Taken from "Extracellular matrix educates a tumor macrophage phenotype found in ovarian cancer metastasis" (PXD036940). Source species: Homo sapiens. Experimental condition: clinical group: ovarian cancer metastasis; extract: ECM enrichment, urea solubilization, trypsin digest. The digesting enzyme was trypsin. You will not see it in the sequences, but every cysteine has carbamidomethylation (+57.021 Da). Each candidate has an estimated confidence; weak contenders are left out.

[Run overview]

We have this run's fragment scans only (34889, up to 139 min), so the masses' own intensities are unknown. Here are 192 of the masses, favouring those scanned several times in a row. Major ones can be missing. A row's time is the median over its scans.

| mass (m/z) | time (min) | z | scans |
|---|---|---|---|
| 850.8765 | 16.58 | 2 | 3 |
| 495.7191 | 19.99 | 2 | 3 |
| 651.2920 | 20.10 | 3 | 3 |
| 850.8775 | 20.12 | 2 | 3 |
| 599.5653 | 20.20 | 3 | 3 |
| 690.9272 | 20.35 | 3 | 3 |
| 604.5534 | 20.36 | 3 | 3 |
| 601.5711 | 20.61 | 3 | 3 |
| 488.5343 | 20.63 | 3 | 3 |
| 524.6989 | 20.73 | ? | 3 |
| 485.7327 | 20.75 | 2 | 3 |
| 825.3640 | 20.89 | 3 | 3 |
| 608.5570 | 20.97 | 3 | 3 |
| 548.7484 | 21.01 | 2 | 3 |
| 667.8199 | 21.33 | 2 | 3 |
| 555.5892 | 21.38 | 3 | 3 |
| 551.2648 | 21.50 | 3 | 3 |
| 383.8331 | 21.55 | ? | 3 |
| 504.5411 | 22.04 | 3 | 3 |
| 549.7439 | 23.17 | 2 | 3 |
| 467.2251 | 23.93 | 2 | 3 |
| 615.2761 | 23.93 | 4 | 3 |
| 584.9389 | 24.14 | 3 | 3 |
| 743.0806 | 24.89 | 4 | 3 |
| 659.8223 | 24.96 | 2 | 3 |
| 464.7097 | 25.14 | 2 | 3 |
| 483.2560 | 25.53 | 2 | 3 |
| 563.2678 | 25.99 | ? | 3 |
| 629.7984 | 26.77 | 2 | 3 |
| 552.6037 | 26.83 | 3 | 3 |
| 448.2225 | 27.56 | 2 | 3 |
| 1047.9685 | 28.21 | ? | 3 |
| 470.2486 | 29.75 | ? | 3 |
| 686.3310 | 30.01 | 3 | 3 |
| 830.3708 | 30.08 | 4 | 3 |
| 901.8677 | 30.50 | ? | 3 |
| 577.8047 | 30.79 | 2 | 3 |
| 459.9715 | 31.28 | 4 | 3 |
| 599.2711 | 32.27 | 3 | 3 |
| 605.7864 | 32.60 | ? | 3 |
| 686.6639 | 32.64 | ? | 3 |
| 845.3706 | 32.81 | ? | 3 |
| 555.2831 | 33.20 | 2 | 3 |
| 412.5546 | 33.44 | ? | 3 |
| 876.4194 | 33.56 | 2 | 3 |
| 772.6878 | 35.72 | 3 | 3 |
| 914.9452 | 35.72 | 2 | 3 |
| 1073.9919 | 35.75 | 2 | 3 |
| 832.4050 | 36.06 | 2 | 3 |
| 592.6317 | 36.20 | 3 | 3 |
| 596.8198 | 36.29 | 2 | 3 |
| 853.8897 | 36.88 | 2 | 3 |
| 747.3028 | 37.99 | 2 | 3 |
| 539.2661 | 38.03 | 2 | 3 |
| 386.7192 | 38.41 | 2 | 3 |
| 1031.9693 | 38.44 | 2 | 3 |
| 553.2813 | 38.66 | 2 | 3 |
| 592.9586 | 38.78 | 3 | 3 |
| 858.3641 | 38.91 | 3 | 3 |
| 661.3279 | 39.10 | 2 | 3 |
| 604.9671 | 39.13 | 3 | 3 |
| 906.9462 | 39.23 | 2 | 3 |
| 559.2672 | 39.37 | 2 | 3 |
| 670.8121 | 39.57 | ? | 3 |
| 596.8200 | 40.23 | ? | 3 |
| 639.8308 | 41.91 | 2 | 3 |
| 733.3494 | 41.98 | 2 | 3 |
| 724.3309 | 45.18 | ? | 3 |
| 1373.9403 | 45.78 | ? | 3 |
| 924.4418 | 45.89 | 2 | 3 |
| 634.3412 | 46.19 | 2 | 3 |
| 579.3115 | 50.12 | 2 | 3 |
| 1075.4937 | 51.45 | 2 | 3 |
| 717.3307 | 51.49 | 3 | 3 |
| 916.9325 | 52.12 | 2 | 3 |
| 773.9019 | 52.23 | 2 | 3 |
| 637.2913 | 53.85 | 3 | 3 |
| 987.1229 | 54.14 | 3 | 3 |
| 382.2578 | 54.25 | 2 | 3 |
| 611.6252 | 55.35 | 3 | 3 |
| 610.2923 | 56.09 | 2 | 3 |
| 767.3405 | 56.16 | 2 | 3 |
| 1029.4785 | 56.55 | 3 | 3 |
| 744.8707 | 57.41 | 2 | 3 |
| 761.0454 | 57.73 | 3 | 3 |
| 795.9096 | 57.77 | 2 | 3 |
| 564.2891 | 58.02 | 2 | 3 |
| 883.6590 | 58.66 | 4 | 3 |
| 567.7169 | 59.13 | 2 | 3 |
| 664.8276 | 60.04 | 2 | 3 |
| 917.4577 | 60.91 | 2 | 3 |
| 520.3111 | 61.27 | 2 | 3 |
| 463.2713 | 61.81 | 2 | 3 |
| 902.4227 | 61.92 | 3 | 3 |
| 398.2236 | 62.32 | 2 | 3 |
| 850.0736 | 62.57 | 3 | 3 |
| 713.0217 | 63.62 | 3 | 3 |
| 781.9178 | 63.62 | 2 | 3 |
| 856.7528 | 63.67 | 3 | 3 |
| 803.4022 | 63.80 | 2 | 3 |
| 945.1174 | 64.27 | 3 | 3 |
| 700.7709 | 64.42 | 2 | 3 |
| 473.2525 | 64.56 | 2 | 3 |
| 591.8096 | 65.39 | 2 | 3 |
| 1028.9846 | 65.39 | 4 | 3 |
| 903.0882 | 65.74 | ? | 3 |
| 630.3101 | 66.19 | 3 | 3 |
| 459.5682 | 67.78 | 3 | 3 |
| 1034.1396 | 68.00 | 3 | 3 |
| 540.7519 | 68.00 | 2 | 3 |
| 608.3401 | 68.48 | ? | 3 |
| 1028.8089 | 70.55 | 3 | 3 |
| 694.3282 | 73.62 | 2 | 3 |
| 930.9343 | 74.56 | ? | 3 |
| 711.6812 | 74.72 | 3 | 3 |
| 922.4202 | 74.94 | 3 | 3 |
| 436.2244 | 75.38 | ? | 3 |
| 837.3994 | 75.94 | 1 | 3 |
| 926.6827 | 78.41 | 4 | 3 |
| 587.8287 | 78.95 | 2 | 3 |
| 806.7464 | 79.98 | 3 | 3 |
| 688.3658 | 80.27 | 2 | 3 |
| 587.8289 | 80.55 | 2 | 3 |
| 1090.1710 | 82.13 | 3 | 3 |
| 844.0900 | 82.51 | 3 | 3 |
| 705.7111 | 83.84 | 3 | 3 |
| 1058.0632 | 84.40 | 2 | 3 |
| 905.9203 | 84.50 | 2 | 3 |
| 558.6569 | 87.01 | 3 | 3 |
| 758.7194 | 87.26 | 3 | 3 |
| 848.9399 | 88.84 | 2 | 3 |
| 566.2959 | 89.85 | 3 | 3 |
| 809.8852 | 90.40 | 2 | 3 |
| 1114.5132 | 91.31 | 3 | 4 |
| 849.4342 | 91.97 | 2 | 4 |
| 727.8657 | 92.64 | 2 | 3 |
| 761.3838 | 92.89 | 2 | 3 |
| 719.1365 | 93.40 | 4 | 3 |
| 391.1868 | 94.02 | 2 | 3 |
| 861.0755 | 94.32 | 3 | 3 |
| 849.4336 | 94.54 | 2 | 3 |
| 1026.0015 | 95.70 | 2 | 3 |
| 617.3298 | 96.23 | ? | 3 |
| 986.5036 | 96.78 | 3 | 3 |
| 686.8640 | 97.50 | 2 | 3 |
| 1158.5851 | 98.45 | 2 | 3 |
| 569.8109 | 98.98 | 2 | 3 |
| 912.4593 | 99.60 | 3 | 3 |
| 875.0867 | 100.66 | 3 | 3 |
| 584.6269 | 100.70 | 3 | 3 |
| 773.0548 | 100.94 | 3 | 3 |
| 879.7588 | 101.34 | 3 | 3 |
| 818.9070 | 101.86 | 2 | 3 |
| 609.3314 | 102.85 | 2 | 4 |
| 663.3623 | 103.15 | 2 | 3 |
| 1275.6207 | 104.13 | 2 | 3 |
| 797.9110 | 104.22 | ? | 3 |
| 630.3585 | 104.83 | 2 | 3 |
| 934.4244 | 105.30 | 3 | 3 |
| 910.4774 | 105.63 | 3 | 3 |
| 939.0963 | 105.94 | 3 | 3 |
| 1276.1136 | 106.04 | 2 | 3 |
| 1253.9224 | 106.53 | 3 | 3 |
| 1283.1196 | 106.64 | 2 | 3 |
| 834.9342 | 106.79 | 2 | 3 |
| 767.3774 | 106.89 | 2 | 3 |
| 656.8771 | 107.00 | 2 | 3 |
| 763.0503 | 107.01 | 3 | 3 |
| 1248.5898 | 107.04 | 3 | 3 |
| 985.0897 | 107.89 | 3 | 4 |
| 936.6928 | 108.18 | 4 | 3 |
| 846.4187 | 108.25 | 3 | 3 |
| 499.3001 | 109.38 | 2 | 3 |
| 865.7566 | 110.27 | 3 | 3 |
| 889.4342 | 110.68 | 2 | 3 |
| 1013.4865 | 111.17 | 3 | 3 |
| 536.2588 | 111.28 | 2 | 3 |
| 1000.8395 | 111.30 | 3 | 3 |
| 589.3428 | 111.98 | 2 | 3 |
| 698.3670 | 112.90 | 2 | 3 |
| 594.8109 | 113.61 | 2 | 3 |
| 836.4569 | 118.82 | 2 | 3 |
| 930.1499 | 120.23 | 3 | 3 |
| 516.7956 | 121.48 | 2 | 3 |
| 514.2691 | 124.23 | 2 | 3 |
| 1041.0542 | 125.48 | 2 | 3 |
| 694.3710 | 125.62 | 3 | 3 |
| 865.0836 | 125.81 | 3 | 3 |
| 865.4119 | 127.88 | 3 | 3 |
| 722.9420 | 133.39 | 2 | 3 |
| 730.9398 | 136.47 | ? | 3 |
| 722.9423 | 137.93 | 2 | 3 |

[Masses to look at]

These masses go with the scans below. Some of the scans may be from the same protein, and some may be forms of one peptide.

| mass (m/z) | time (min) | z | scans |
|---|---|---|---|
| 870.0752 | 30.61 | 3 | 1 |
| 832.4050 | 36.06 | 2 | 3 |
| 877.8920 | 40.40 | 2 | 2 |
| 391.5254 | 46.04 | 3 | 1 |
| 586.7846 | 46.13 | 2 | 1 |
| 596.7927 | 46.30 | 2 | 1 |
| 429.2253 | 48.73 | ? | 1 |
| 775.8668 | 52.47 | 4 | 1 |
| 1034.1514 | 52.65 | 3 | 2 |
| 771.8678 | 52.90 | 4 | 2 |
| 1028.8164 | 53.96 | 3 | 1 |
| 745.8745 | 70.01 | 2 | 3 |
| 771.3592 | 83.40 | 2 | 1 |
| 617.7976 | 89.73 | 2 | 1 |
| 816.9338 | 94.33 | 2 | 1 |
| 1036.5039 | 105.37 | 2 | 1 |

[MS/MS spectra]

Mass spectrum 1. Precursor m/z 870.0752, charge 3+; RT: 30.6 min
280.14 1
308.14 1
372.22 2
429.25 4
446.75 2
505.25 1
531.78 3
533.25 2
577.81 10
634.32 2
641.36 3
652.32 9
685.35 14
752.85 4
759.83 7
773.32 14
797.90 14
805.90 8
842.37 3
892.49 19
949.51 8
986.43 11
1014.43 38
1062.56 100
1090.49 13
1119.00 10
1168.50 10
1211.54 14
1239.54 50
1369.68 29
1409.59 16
What it could be:
1. GDRGENGSP(ox)GAPGAP(ox)GHP(ox)GPPGP(ox)VGPAGK (prob. 20%)
2. GDRGENGSP(ox)GAPGAP(ox)GHP(ox)GPP(ox)GPVGPAGK (prob. 15%)
3. anything else (prob. 65%)
Fragment matches, assuming the first: 308.14: int. P(ox)GH; 372.22: y4; 429.25: y5; 446.75: y10++; 531.78: y12++; 533.25: int. PGAP(ox)GH; 641.36: y7; 685.35: y15++; 773.32: b8; 797.90: y18++; 892.49: y10; 949.51: y11; 986.43: a11; 1014.43: b11; 1062.56: y12; 1090.49: b24++; 1119.00: b25++; 1168.50: b13; 1211.54: a14; 1239.54: b14; 1369.68: y15; 1409.59: b16

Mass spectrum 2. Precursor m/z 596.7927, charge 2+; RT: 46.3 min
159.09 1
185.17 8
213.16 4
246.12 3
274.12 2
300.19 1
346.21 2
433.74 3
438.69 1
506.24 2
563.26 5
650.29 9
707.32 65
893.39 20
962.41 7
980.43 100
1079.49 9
What it could be:
1. IVSWGSGCAQK (prob. 99%)
Fragment matches: 159.09: W immonium; 185.17: a2; 213.16: b2; 246.12: int. SW-CO; 274.12: int. SW; 300.19: b3; 346.21: y3; 438.69: y8-NH3++; 506.24: y4; 563.26: y5; 650.29: y6; 707.32: y7; 893.39: y8; 962.41: y9-H2O; 980.43: y9; 1079.49: y10

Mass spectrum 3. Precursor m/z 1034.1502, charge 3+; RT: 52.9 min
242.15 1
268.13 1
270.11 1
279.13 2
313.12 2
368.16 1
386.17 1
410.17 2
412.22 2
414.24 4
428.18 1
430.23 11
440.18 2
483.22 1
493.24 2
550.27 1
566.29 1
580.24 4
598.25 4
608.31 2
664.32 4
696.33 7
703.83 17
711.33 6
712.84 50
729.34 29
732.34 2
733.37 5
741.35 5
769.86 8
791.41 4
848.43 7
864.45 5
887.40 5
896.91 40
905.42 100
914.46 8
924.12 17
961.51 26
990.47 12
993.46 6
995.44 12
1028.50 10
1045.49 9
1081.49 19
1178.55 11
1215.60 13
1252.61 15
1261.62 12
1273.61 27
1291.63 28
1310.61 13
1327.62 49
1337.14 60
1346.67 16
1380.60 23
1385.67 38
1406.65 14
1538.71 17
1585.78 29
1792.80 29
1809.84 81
What it could be:
1. GDTGPP(ox)GPQGLQGLP(ox)GTGGPP(ox)GENGKP(ox)GEP(ox)GP(ox)K (prob. 40%)
2. anything else (prob. 60%)
Fragment matches: 242.15: y2-H2O; 268.13: int. GPP(ox); 313.12: b4-H2O; 386.17: int. P(ox)GTGG; 410.17: b5-H2O; 412.22: y4-H2O; 428.18: b5; 430.23: y4; 483.22: int. P(ox)GTGGP; 493.24: int. PP(ox)GPQ; 566.29: int. P(ox)GPQGL; 580.24: b7-H2O; 598.25: b7; 664.32: y13++; 703.83: y14-H2O++; 711.33: y7-H2O; 712.84: y14++; 729.34: y7; 732.34: y15-H2O++; 741.35: y15++; 769.86: y16++; 896.91: y19-NH3++; 905.42: y19++; 914.46: y9; 990.47: y21++; 993.46: b11; 1028.50: y10; 1045.49: y22-H2O++; 1178.55: b13; 1273.61: b14-H2O; 1291.63: b14; 1327.62: y13; 1337.14: y28++; 1385.67: y29++; 1406.65: y14-H2O; 1538.71: y16; 1792.80: y19-NH3; 1809.84: y19

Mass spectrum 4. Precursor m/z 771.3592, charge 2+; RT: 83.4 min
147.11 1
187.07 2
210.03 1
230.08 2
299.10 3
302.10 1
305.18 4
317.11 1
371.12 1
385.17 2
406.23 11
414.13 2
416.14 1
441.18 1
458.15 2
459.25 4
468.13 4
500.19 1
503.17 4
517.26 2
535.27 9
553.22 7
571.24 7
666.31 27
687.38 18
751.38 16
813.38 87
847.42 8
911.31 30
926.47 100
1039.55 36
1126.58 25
What it could be:
1. ADDNSLLFMETSAK (prob. 99%)
Fragment matches: 147.11: y1; 187.07: b2; 230.08: int. DN; 299.10: int. DNS-H2O; 302.10: b3; 305.18: y3; 317.11: int. DNS; 406.23: y4; 416.14: b4; 503.17: b5; 517.26: y5-H2O; 535.27: y5; 666.31: y6; 813.38: y7; 926.47: y8; 1039.55: y9; 1126.58: y10

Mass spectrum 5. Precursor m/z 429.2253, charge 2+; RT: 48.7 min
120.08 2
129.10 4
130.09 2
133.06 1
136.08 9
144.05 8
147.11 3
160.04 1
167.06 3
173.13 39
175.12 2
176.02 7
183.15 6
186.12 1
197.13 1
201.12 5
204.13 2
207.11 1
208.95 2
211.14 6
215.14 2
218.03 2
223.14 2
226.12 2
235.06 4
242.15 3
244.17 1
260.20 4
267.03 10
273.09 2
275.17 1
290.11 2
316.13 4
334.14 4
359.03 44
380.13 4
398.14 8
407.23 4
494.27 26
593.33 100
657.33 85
What it could be:
1. SLYSM(ox)IK (prob. 85%)
2. anything else (prob. 15%)
Fragment matches: 129.10: y1-H2O; 130.09: y1-NH3; 136.08: Y immonium; 147.11: y1; 173.13: a2; 201.12: b2; 260.20: y2; 380.13: int. YSM(ox)-H2O; 398.14: int. YSM(ox); 407.23: y3; 494.27: y4; 593.33: y5-CH4SO; 657.33: y5

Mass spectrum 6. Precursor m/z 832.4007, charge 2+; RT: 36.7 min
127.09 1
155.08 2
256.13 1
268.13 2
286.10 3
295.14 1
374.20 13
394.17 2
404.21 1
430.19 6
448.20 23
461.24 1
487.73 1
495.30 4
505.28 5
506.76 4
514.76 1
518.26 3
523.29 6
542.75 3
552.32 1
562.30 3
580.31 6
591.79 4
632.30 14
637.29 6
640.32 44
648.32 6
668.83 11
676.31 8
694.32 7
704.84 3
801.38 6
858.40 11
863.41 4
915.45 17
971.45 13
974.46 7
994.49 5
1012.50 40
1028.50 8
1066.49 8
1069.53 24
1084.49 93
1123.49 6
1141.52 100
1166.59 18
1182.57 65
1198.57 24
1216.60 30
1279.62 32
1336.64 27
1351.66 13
What it could be:
1. GPTGPIGP(ox)P(ox)GP(ox)AGQP(ox)GDK (prob. 40%)
2. anything else (prob. 60%)
Fragment matches: 127.09: a2; 155.08: b2; 256.13: b3; 286.10: int. P(ox)GD; 295.14: b4-H2O; 495.30: a6; 505.28: b6-H2O; 523.29: b6; 542.75: y11++; 562.30: b7-H2O; 580.31: b7; 704.84: y15++; 801.38: y8; 858.40: y9; 863.41: b10; 971.45: y10; 1066.49: y11-H2O; 1084.49: y11; 1123.49: y12-H2O; 1141.52: y12; 1351.66: y14

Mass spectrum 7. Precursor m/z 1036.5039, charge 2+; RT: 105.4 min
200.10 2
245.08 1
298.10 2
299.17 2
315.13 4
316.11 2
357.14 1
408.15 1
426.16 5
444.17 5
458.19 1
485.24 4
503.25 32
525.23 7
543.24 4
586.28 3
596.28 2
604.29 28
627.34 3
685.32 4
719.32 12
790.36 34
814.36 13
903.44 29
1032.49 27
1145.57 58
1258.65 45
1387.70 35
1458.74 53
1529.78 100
What it could be:
1. EDAQVAAEILEIADTPSGDK (prob. 99%)
Fragment matches: 200.10: int. AQ; 245.08: b2; 298.10: b3-H2O; 299.17: int. AQV; 315.13: int. DAQ; 316.11: b3; 357.14: int. PSGD; 426.16: b4-H2O; 444.17: b4; 485.24: y5-H2O; 503.25: y5; 525.23: b5-H2O; 543.24: b5; 586.28: y6-H2O; 596.28: b6-H2O; 604.29: y6; 685.32: b7; 719.32: y7; 790.36: y8; 814.36: b8; 903.44: y9; 1032.49: y10; 1145.57: y11; 1258.65: y12; 1387.70: y13; 1458.74: y14; 1529.78: y15

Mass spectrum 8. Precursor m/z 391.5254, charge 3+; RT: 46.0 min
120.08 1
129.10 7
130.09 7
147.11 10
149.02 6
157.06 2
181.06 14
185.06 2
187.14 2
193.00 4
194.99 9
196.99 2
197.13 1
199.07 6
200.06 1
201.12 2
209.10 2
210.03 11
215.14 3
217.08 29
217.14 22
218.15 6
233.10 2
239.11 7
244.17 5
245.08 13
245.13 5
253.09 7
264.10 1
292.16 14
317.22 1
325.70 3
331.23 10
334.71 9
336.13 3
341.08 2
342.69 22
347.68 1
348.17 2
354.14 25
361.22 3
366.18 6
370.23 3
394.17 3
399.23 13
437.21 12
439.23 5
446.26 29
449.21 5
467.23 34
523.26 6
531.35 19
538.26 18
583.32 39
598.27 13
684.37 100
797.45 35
What it could be:
1. DEMLTHDIAK (prob. 99%)
Fragment matches: 129.10: y1-H2O; 130.09: y1-NH3; 147.11: y1; 187.14: int. LT-CO; 197.13: int. LT-H2O; 201.12: y2-NH3; 215.14: int. LT; 217.08: a2; 217.14: int. ML-CO; 218.15: y2; 239.11: int. TH; 245.08: b2; 245.13: int. ML; 253.09: int. HD; 292.16: y5++; 331.23: y3; 336.13: int. THD-H2O; 342.69: y6++; 354.14: int. THD; 366.18: int. HDI; 399.23: y7++; 437.21: int. HDIA; 446.26: y4; 467.23: int. LTHD; 583.32: y5; 684.37: y6; 797.45: y7

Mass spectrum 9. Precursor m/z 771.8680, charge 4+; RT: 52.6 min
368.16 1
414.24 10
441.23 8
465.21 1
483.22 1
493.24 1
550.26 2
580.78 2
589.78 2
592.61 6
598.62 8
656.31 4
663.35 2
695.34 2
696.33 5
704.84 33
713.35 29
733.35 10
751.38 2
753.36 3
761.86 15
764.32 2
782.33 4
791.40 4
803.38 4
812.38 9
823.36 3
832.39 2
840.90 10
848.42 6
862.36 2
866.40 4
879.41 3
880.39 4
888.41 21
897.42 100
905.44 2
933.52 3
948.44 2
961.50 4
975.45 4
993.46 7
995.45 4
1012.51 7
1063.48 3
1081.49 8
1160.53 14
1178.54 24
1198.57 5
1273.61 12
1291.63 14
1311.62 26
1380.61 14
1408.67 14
What it could be:
1. GDTGPP(ox)GPQGLQGLP(ox)GTGGPP(ox)GENGKP(ox)GEP(ox)GPK (prob. 30%)
2. anything else (prob. 70%)
Fragment matches: 414.24: y4; 483.22: int. P(ox)GTGGP; 493.24: int. PP(ox)GPQ; 550.26: int. PP(ox)GPQG; 598.62: y19+++; 656.31: y13++; 695.34: y7-H2O; 704.84: y14++; 713.35: y7; 733.35: y15++; 761.86: y16++; 803.38: y17-H2O++; 812.38: y17++; 823.36: b9; 832.39: y18-NH3++; 840.90: y18++; 862.36: b10-H2O; 880.39: b10; 888.41: y19-H2O++; 897.42: y19++; 975.45: b11-H2O; 993.46: b11; 1012.51: y10; 1160.53: b13-H2O; 1178.54: b13; 1198.57: y12; 1273.61: b14-H2O; 1291.63: b14; 1311.62: y13; 1408.67: y14

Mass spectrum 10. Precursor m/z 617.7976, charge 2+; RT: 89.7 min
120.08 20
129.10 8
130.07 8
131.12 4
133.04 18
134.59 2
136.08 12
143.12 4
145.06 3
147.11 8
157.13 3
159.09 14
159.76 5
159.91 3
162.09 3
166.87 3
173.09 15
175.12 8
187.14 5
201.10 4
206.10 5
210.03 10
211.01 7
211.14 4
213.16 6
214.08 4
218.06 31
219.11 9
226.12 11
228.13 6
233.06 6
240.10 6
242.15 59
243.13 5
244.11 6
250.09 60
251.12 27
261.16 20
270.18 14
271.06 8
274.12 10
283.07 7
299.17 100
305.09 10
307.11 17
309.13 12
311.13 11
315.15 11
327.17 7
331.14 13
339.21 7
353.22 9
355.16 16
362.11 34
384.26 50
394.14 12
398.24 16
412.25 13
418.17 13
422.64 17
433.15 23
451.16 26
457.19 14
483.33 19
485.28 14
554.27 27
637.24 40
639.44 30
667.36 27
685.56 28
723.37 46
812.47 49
What it could be:
1. LQGIVSWGSGCA (prob. 99%)
Fragment matches: 133.04: C(cam) immonium; 159.09: W immonium; 242.15: b2; 250.09: y2; 270.18: int. GIV; 299.17: b3; 305.09: int. SGC; 307.11: y3; 331.14: int. SWG; 362.11: int. GSGC; 384.26: a4; 394.14: y4; 398.24: int. QGIV; 412.25: b4; 418.17: int. SWGS; 433.15: y5-H2O; 451.16: y5; 637.24: y6

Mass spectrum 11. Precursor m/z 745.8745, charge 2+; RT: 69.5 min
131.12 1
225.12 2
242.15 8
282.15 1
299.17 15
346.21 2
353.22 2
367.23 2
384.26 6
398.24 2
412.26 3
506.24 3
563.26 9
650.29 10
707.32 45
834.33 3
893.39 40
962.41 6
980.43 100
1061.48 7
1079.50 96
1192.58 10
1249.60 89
Against scan 10, the neutral mass is about 256.15 Da heavier. The peaks in common include scan 10's b2, b3 and b4. Moved by the same mass: scan 10's y2 to 506.24 (y4 here), y3 to 563.26 (y5 here), y4 to 650.29 (y6 here), y5 to 707.32 (y7 here), y6 to 893.39 (y8 here).
What it could be:
1. LQGIVSWGSGCAQK (prob. 99%)
Fragment matches: 225.12: b2-NH3; 242.15: b2; 282.15: b3-NH3; 299.17: b3; 346.21: y3; 384.26: a4; 398.24: int. QGIV; 412.26: b4; 506.24: y4; 563.26: y5; 650.29: y6; 707.32: y7; 893.39: y8; 962.41: y9-H2O; 980.43: y9; 1061.48: y10-H2O; 1079.50: y10; 1192.58: y11; 1249.60: y12

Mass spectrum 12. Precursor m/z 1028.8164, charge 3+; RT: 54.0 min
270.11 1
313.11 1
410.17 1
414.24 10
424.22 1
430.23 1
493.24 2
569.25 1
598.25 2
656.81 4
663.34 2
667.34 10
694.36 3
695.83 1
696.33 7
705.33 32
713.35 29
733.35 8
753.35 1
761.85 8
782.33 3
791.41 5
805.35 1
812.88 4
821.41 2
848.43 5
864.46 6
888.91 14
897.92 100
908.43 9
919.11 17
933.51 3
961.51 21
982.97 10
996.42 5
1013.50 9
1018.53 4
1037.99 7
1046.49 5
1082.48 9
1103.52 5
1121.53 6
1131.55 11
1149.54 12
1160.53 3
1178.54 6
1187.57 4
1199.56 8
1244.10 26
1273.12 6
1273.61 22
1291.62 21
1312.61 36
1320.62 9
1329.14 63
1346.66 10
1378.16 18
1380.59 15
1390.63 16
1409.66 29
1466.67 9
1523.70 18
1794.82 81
What it could be:
1. GDTGPP(ox)GPQGLQGLP(ox)GTGGPP(ox)GENGKP(ox)GEP(ox)GPK (prob. 35%)
2. anything else (prob. 65%)
Fragment matches: 313.11: b4-H2O; 410.17: b5-H2O; 414.24: y4; 493.24: int. PP(ox)GPQ; 598.25: b7; 695.83: y14-H2O++; 696.33: y7-NH3; 713.35: y7; 733.35: y15++; 753.35: y16-NH3++; 761.85: y16++; 805.35: b9-H2O; 888.91: y19-NH3++; 1037.99: y22-NH3++; 1046.49: y22++; 1103.52: b12-H2O; 1121.53: b12; 1131.55: y24++; 1160.53: b13-H2O; 1178.54: b13; 1244.10: y26++; 1273.61: b14-H2O; 1291.62: b14; 1320.62: y28-NH3++; 1329.14: y28++

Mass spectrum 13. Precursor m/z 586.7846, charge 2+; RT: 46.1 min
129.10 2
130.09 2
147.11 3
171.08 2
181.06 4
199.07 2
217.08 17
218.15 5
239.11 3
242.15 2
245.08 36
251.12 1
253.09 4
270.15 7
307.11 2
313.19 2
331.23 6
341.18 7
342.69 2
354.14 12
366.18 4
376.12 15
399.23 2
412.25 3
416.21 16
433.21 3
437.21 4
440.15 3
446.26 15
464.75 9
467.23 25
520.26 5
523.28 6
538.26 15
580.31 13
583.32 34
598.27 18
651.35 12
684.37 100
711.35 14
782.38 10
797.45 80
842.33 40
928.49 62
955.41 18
The same neutral mass as scan 8, in a different charge state and at about the same time. Recurring here: scan 8's y2, y3, y4, y5, y6, y6++, y7 and y7++.
What it could be:
1. DEMLTHDIAK (prob. 99%)
Fragment matches: 129.10: y1-H2O; 130.09: y1-NH3; 147.11: y1; 217.08: a2; 218.15: y2; 239.11: int. TH; 245.08: b2; 253.09: int. HD; 331.23: y3; 342.69: y6++; 354.14: int. THD; 366.18: int. HDI; 376.12: b3; 399.23: y7++; 437.21: int. HDIA; 446.26: y4; 464.75: y8++; 467.23: int. LTHD; 583.32: y5; 684.37: y6; 797.45: y7; 842.33: b7; 928.49: y8; 955.41: b8

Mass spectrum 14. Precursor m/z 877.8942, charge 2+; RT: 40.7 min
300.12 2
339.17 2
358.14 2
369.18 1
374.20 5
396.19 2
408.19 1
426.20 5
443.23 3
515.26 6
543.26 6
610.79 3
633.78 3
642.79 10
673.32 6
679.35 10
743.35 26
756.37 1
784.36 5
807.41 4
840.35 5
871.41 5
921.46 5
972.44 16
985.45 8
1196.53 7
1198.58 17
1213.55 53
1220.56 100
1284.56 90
What it could be:
1. GENGLP(ox)GENGAP(ox)GPM(ox)GPR (prob. 15%)
2. GENGLP(ox)GENGAP(ox)GPMGP(ox)R (prob. 10%)
3. GENGLP(ox)GENGAP(ox)GP(ox)MGPR (prob. 10%)
4. anything else (prob. 65%)
Fragment matches, assuming the first: 300.12: int. P(ox)GE; 339.17: int. AP(ox)GP; 358.14: b4; 610.79: y13-CH4SO++; 633.78: y13-H2O++; 642.79: y13++; 679.35: y7-CH4SO; 743.35: y7; 807.41: y9-CH4SO; 871.41: y9; 921.46: y10-CH4SO; 985.45: y10; 1220.56: y13-CH4SO; 1284.56: y13

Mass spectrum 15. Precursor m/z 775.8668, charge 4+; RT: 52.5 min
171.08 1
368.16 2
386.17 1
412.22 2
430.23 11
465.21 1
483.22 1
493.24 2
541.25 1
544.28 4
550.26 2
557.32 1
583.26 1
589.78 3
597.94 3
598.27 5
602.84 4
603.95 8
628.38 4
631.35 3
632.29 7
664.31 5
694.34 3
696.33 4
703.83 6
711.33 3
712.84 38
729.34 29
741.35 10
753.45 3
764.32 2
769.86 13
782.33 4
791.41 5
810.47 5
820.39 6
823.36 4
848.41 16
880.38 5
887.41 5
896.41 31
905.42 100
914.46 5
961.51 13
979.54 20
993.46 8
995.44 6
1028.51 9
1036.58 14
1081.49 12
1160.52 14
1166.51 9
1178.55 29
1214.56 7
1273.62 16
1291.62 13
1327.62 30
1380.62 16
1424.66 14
What it could be:
1. GDTGPP(ox)GPQGLQGLP(ox)GTGGPP(ox)GENGKP(ox)GEP(ox)GP(ox)K (prob. 35%)
2. anything else (prob. 65%)
Fragment matches: 171.08: int. P(ox)G; 386.17: int. P(ox)GTGG; 412.22: y4-H2O; 430.23: y4; 483.22: int. P(ox)GTGGP; 493.24: int. PP(ox)GPQ; 550.26: int. PP(ox)GPQG; 598.27: y6-H2O; 603.95: y19+++; 664.31: y13++; 703.83: y14-H2O++; 711.33: y7-H2O; 712.84: y14++; 729.34: y7; 741.35: y15++; 769.86: y16++; 820.39: y17++; 823.36: b9; 880.38: b10; 896.41: y19-H2O++; 905.42: y19++; 914.46: y9; 993.46: b11; 1028.51: y10; 1160.52: b13-H2O; 1178.55: b13; 1214.56: y12; 1273.62: b14-H2O; 1291.62: b14; 1327.62: y13; 1424.66: y14

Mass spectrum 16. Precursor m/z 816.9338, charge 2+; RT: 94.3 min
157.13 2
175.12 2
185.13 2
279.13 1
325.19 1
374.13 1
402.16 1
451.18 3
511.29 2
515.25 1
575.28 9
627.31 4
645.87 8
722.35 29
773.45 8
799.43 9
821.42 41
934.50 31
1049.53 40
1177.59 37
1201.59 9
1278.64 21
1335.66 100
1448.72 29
What it could be:
1. AIIGTQDIVFGEVDR (prob. 99%)
Fragment matches: 157.13: a2; 175.12: y1; 185.13: b2; 402.16: int. GTQD; 575.28: y5; 722.35: y6; 821.42: y7; 934.50: y8; 1049.53: y9; 1177.59: y10; 1278.64: y11; 1335.66: y12

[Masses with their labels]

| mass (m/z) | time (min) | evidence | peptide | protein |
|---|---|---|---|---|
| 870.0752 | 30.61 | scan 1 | GDRGENGSP(ox)GAPGAP(ox)GHP(ox)GPPGP(ox)VGPAGK (only a guess) | COL3A1, if the peptide is right |
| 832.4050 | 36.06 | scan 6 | GPTGPIGP(ox)P(ox)GP(ox)AGQP(ox)GDK (only a guess) | COL3A1, if the peptide is right |
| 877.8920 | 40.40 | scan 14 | GENGLP(ox)GENGAP(ox)GPM(ox)GPR (only a guess) | COL3A1, if the peptide is right |
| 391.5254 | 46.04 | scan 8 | DEMLTHDIAK | EHD2 |
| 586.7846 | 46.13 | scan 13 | DEMLTHDIAK | EHD2 |
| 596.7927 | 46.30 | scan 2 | IVSWGSGCAQK | PRSS1 of Bos taurus, a contaminant |
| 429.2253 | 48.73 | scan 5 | SLYSM(ox)IK | ANXA6 (or a close relative) |
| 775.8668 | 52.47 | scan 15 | GDTGPP(ox)GPQGLQGLP(ox)GTGGPP(ox)GENGKP(ox)GEP(ox)GP(ox)K (only a guess) | COL3A1, if the peptide is right |
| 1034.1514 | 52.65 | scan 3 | GDTGPP(ox)GPQGLQGLP(ox)GTGGPP(ox)GENGKP(ox)GEP(ox)GP(ox)K (only a guess) | COL3A1, if the peptide is right |
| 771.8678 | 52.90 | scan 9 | GDTGPP(ox)GPQGLQGLP(ox)GTGGPP(ox)GENGKP(ox)GEP(ox)GPK (only a guess) | COL3A1, if the peptide is right |
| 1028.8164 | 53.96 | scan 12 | GDTGPP(ox)GPQGLQGLP(ox)GTGGPP(ox)GENGKP(ox)GEP(ox)GPK (only a guess) | COL3A1, if the peptide is right |
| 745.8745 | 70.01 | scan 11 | LQGIVSWGSGCAQK | PRSS1 of Bos taurus, a contaminant |
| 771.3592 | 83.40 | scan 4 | ADDNSLLFMETSAK | RAB5A (or a close relative) |
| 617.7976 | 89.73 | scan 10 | LQGIVSWGSGCA | PRSS1 of Bos taurus, a contaminant |
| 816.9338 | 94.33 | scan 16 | AIIGTQDIVFGEVDR | NDUFS2 |
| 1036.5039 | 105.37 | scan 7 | EDAQVAAEILEIADTPSGDK | ANXA6 |

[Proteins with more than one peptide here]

- Scans 2, 10 and 11: 3 peptides of Serine protease 1 (PRSS1, P00760, Bos taurus), a common contaminant. These scans cover residues 210-223 of its 246 residues.
- Scans 5 and 7: 2 peptides of Annexin A6 (ANXA6, P08133). These scans cover residues 300-306 and 521-540 of its 673 residues. 1 of the peptides could also come from a close relative.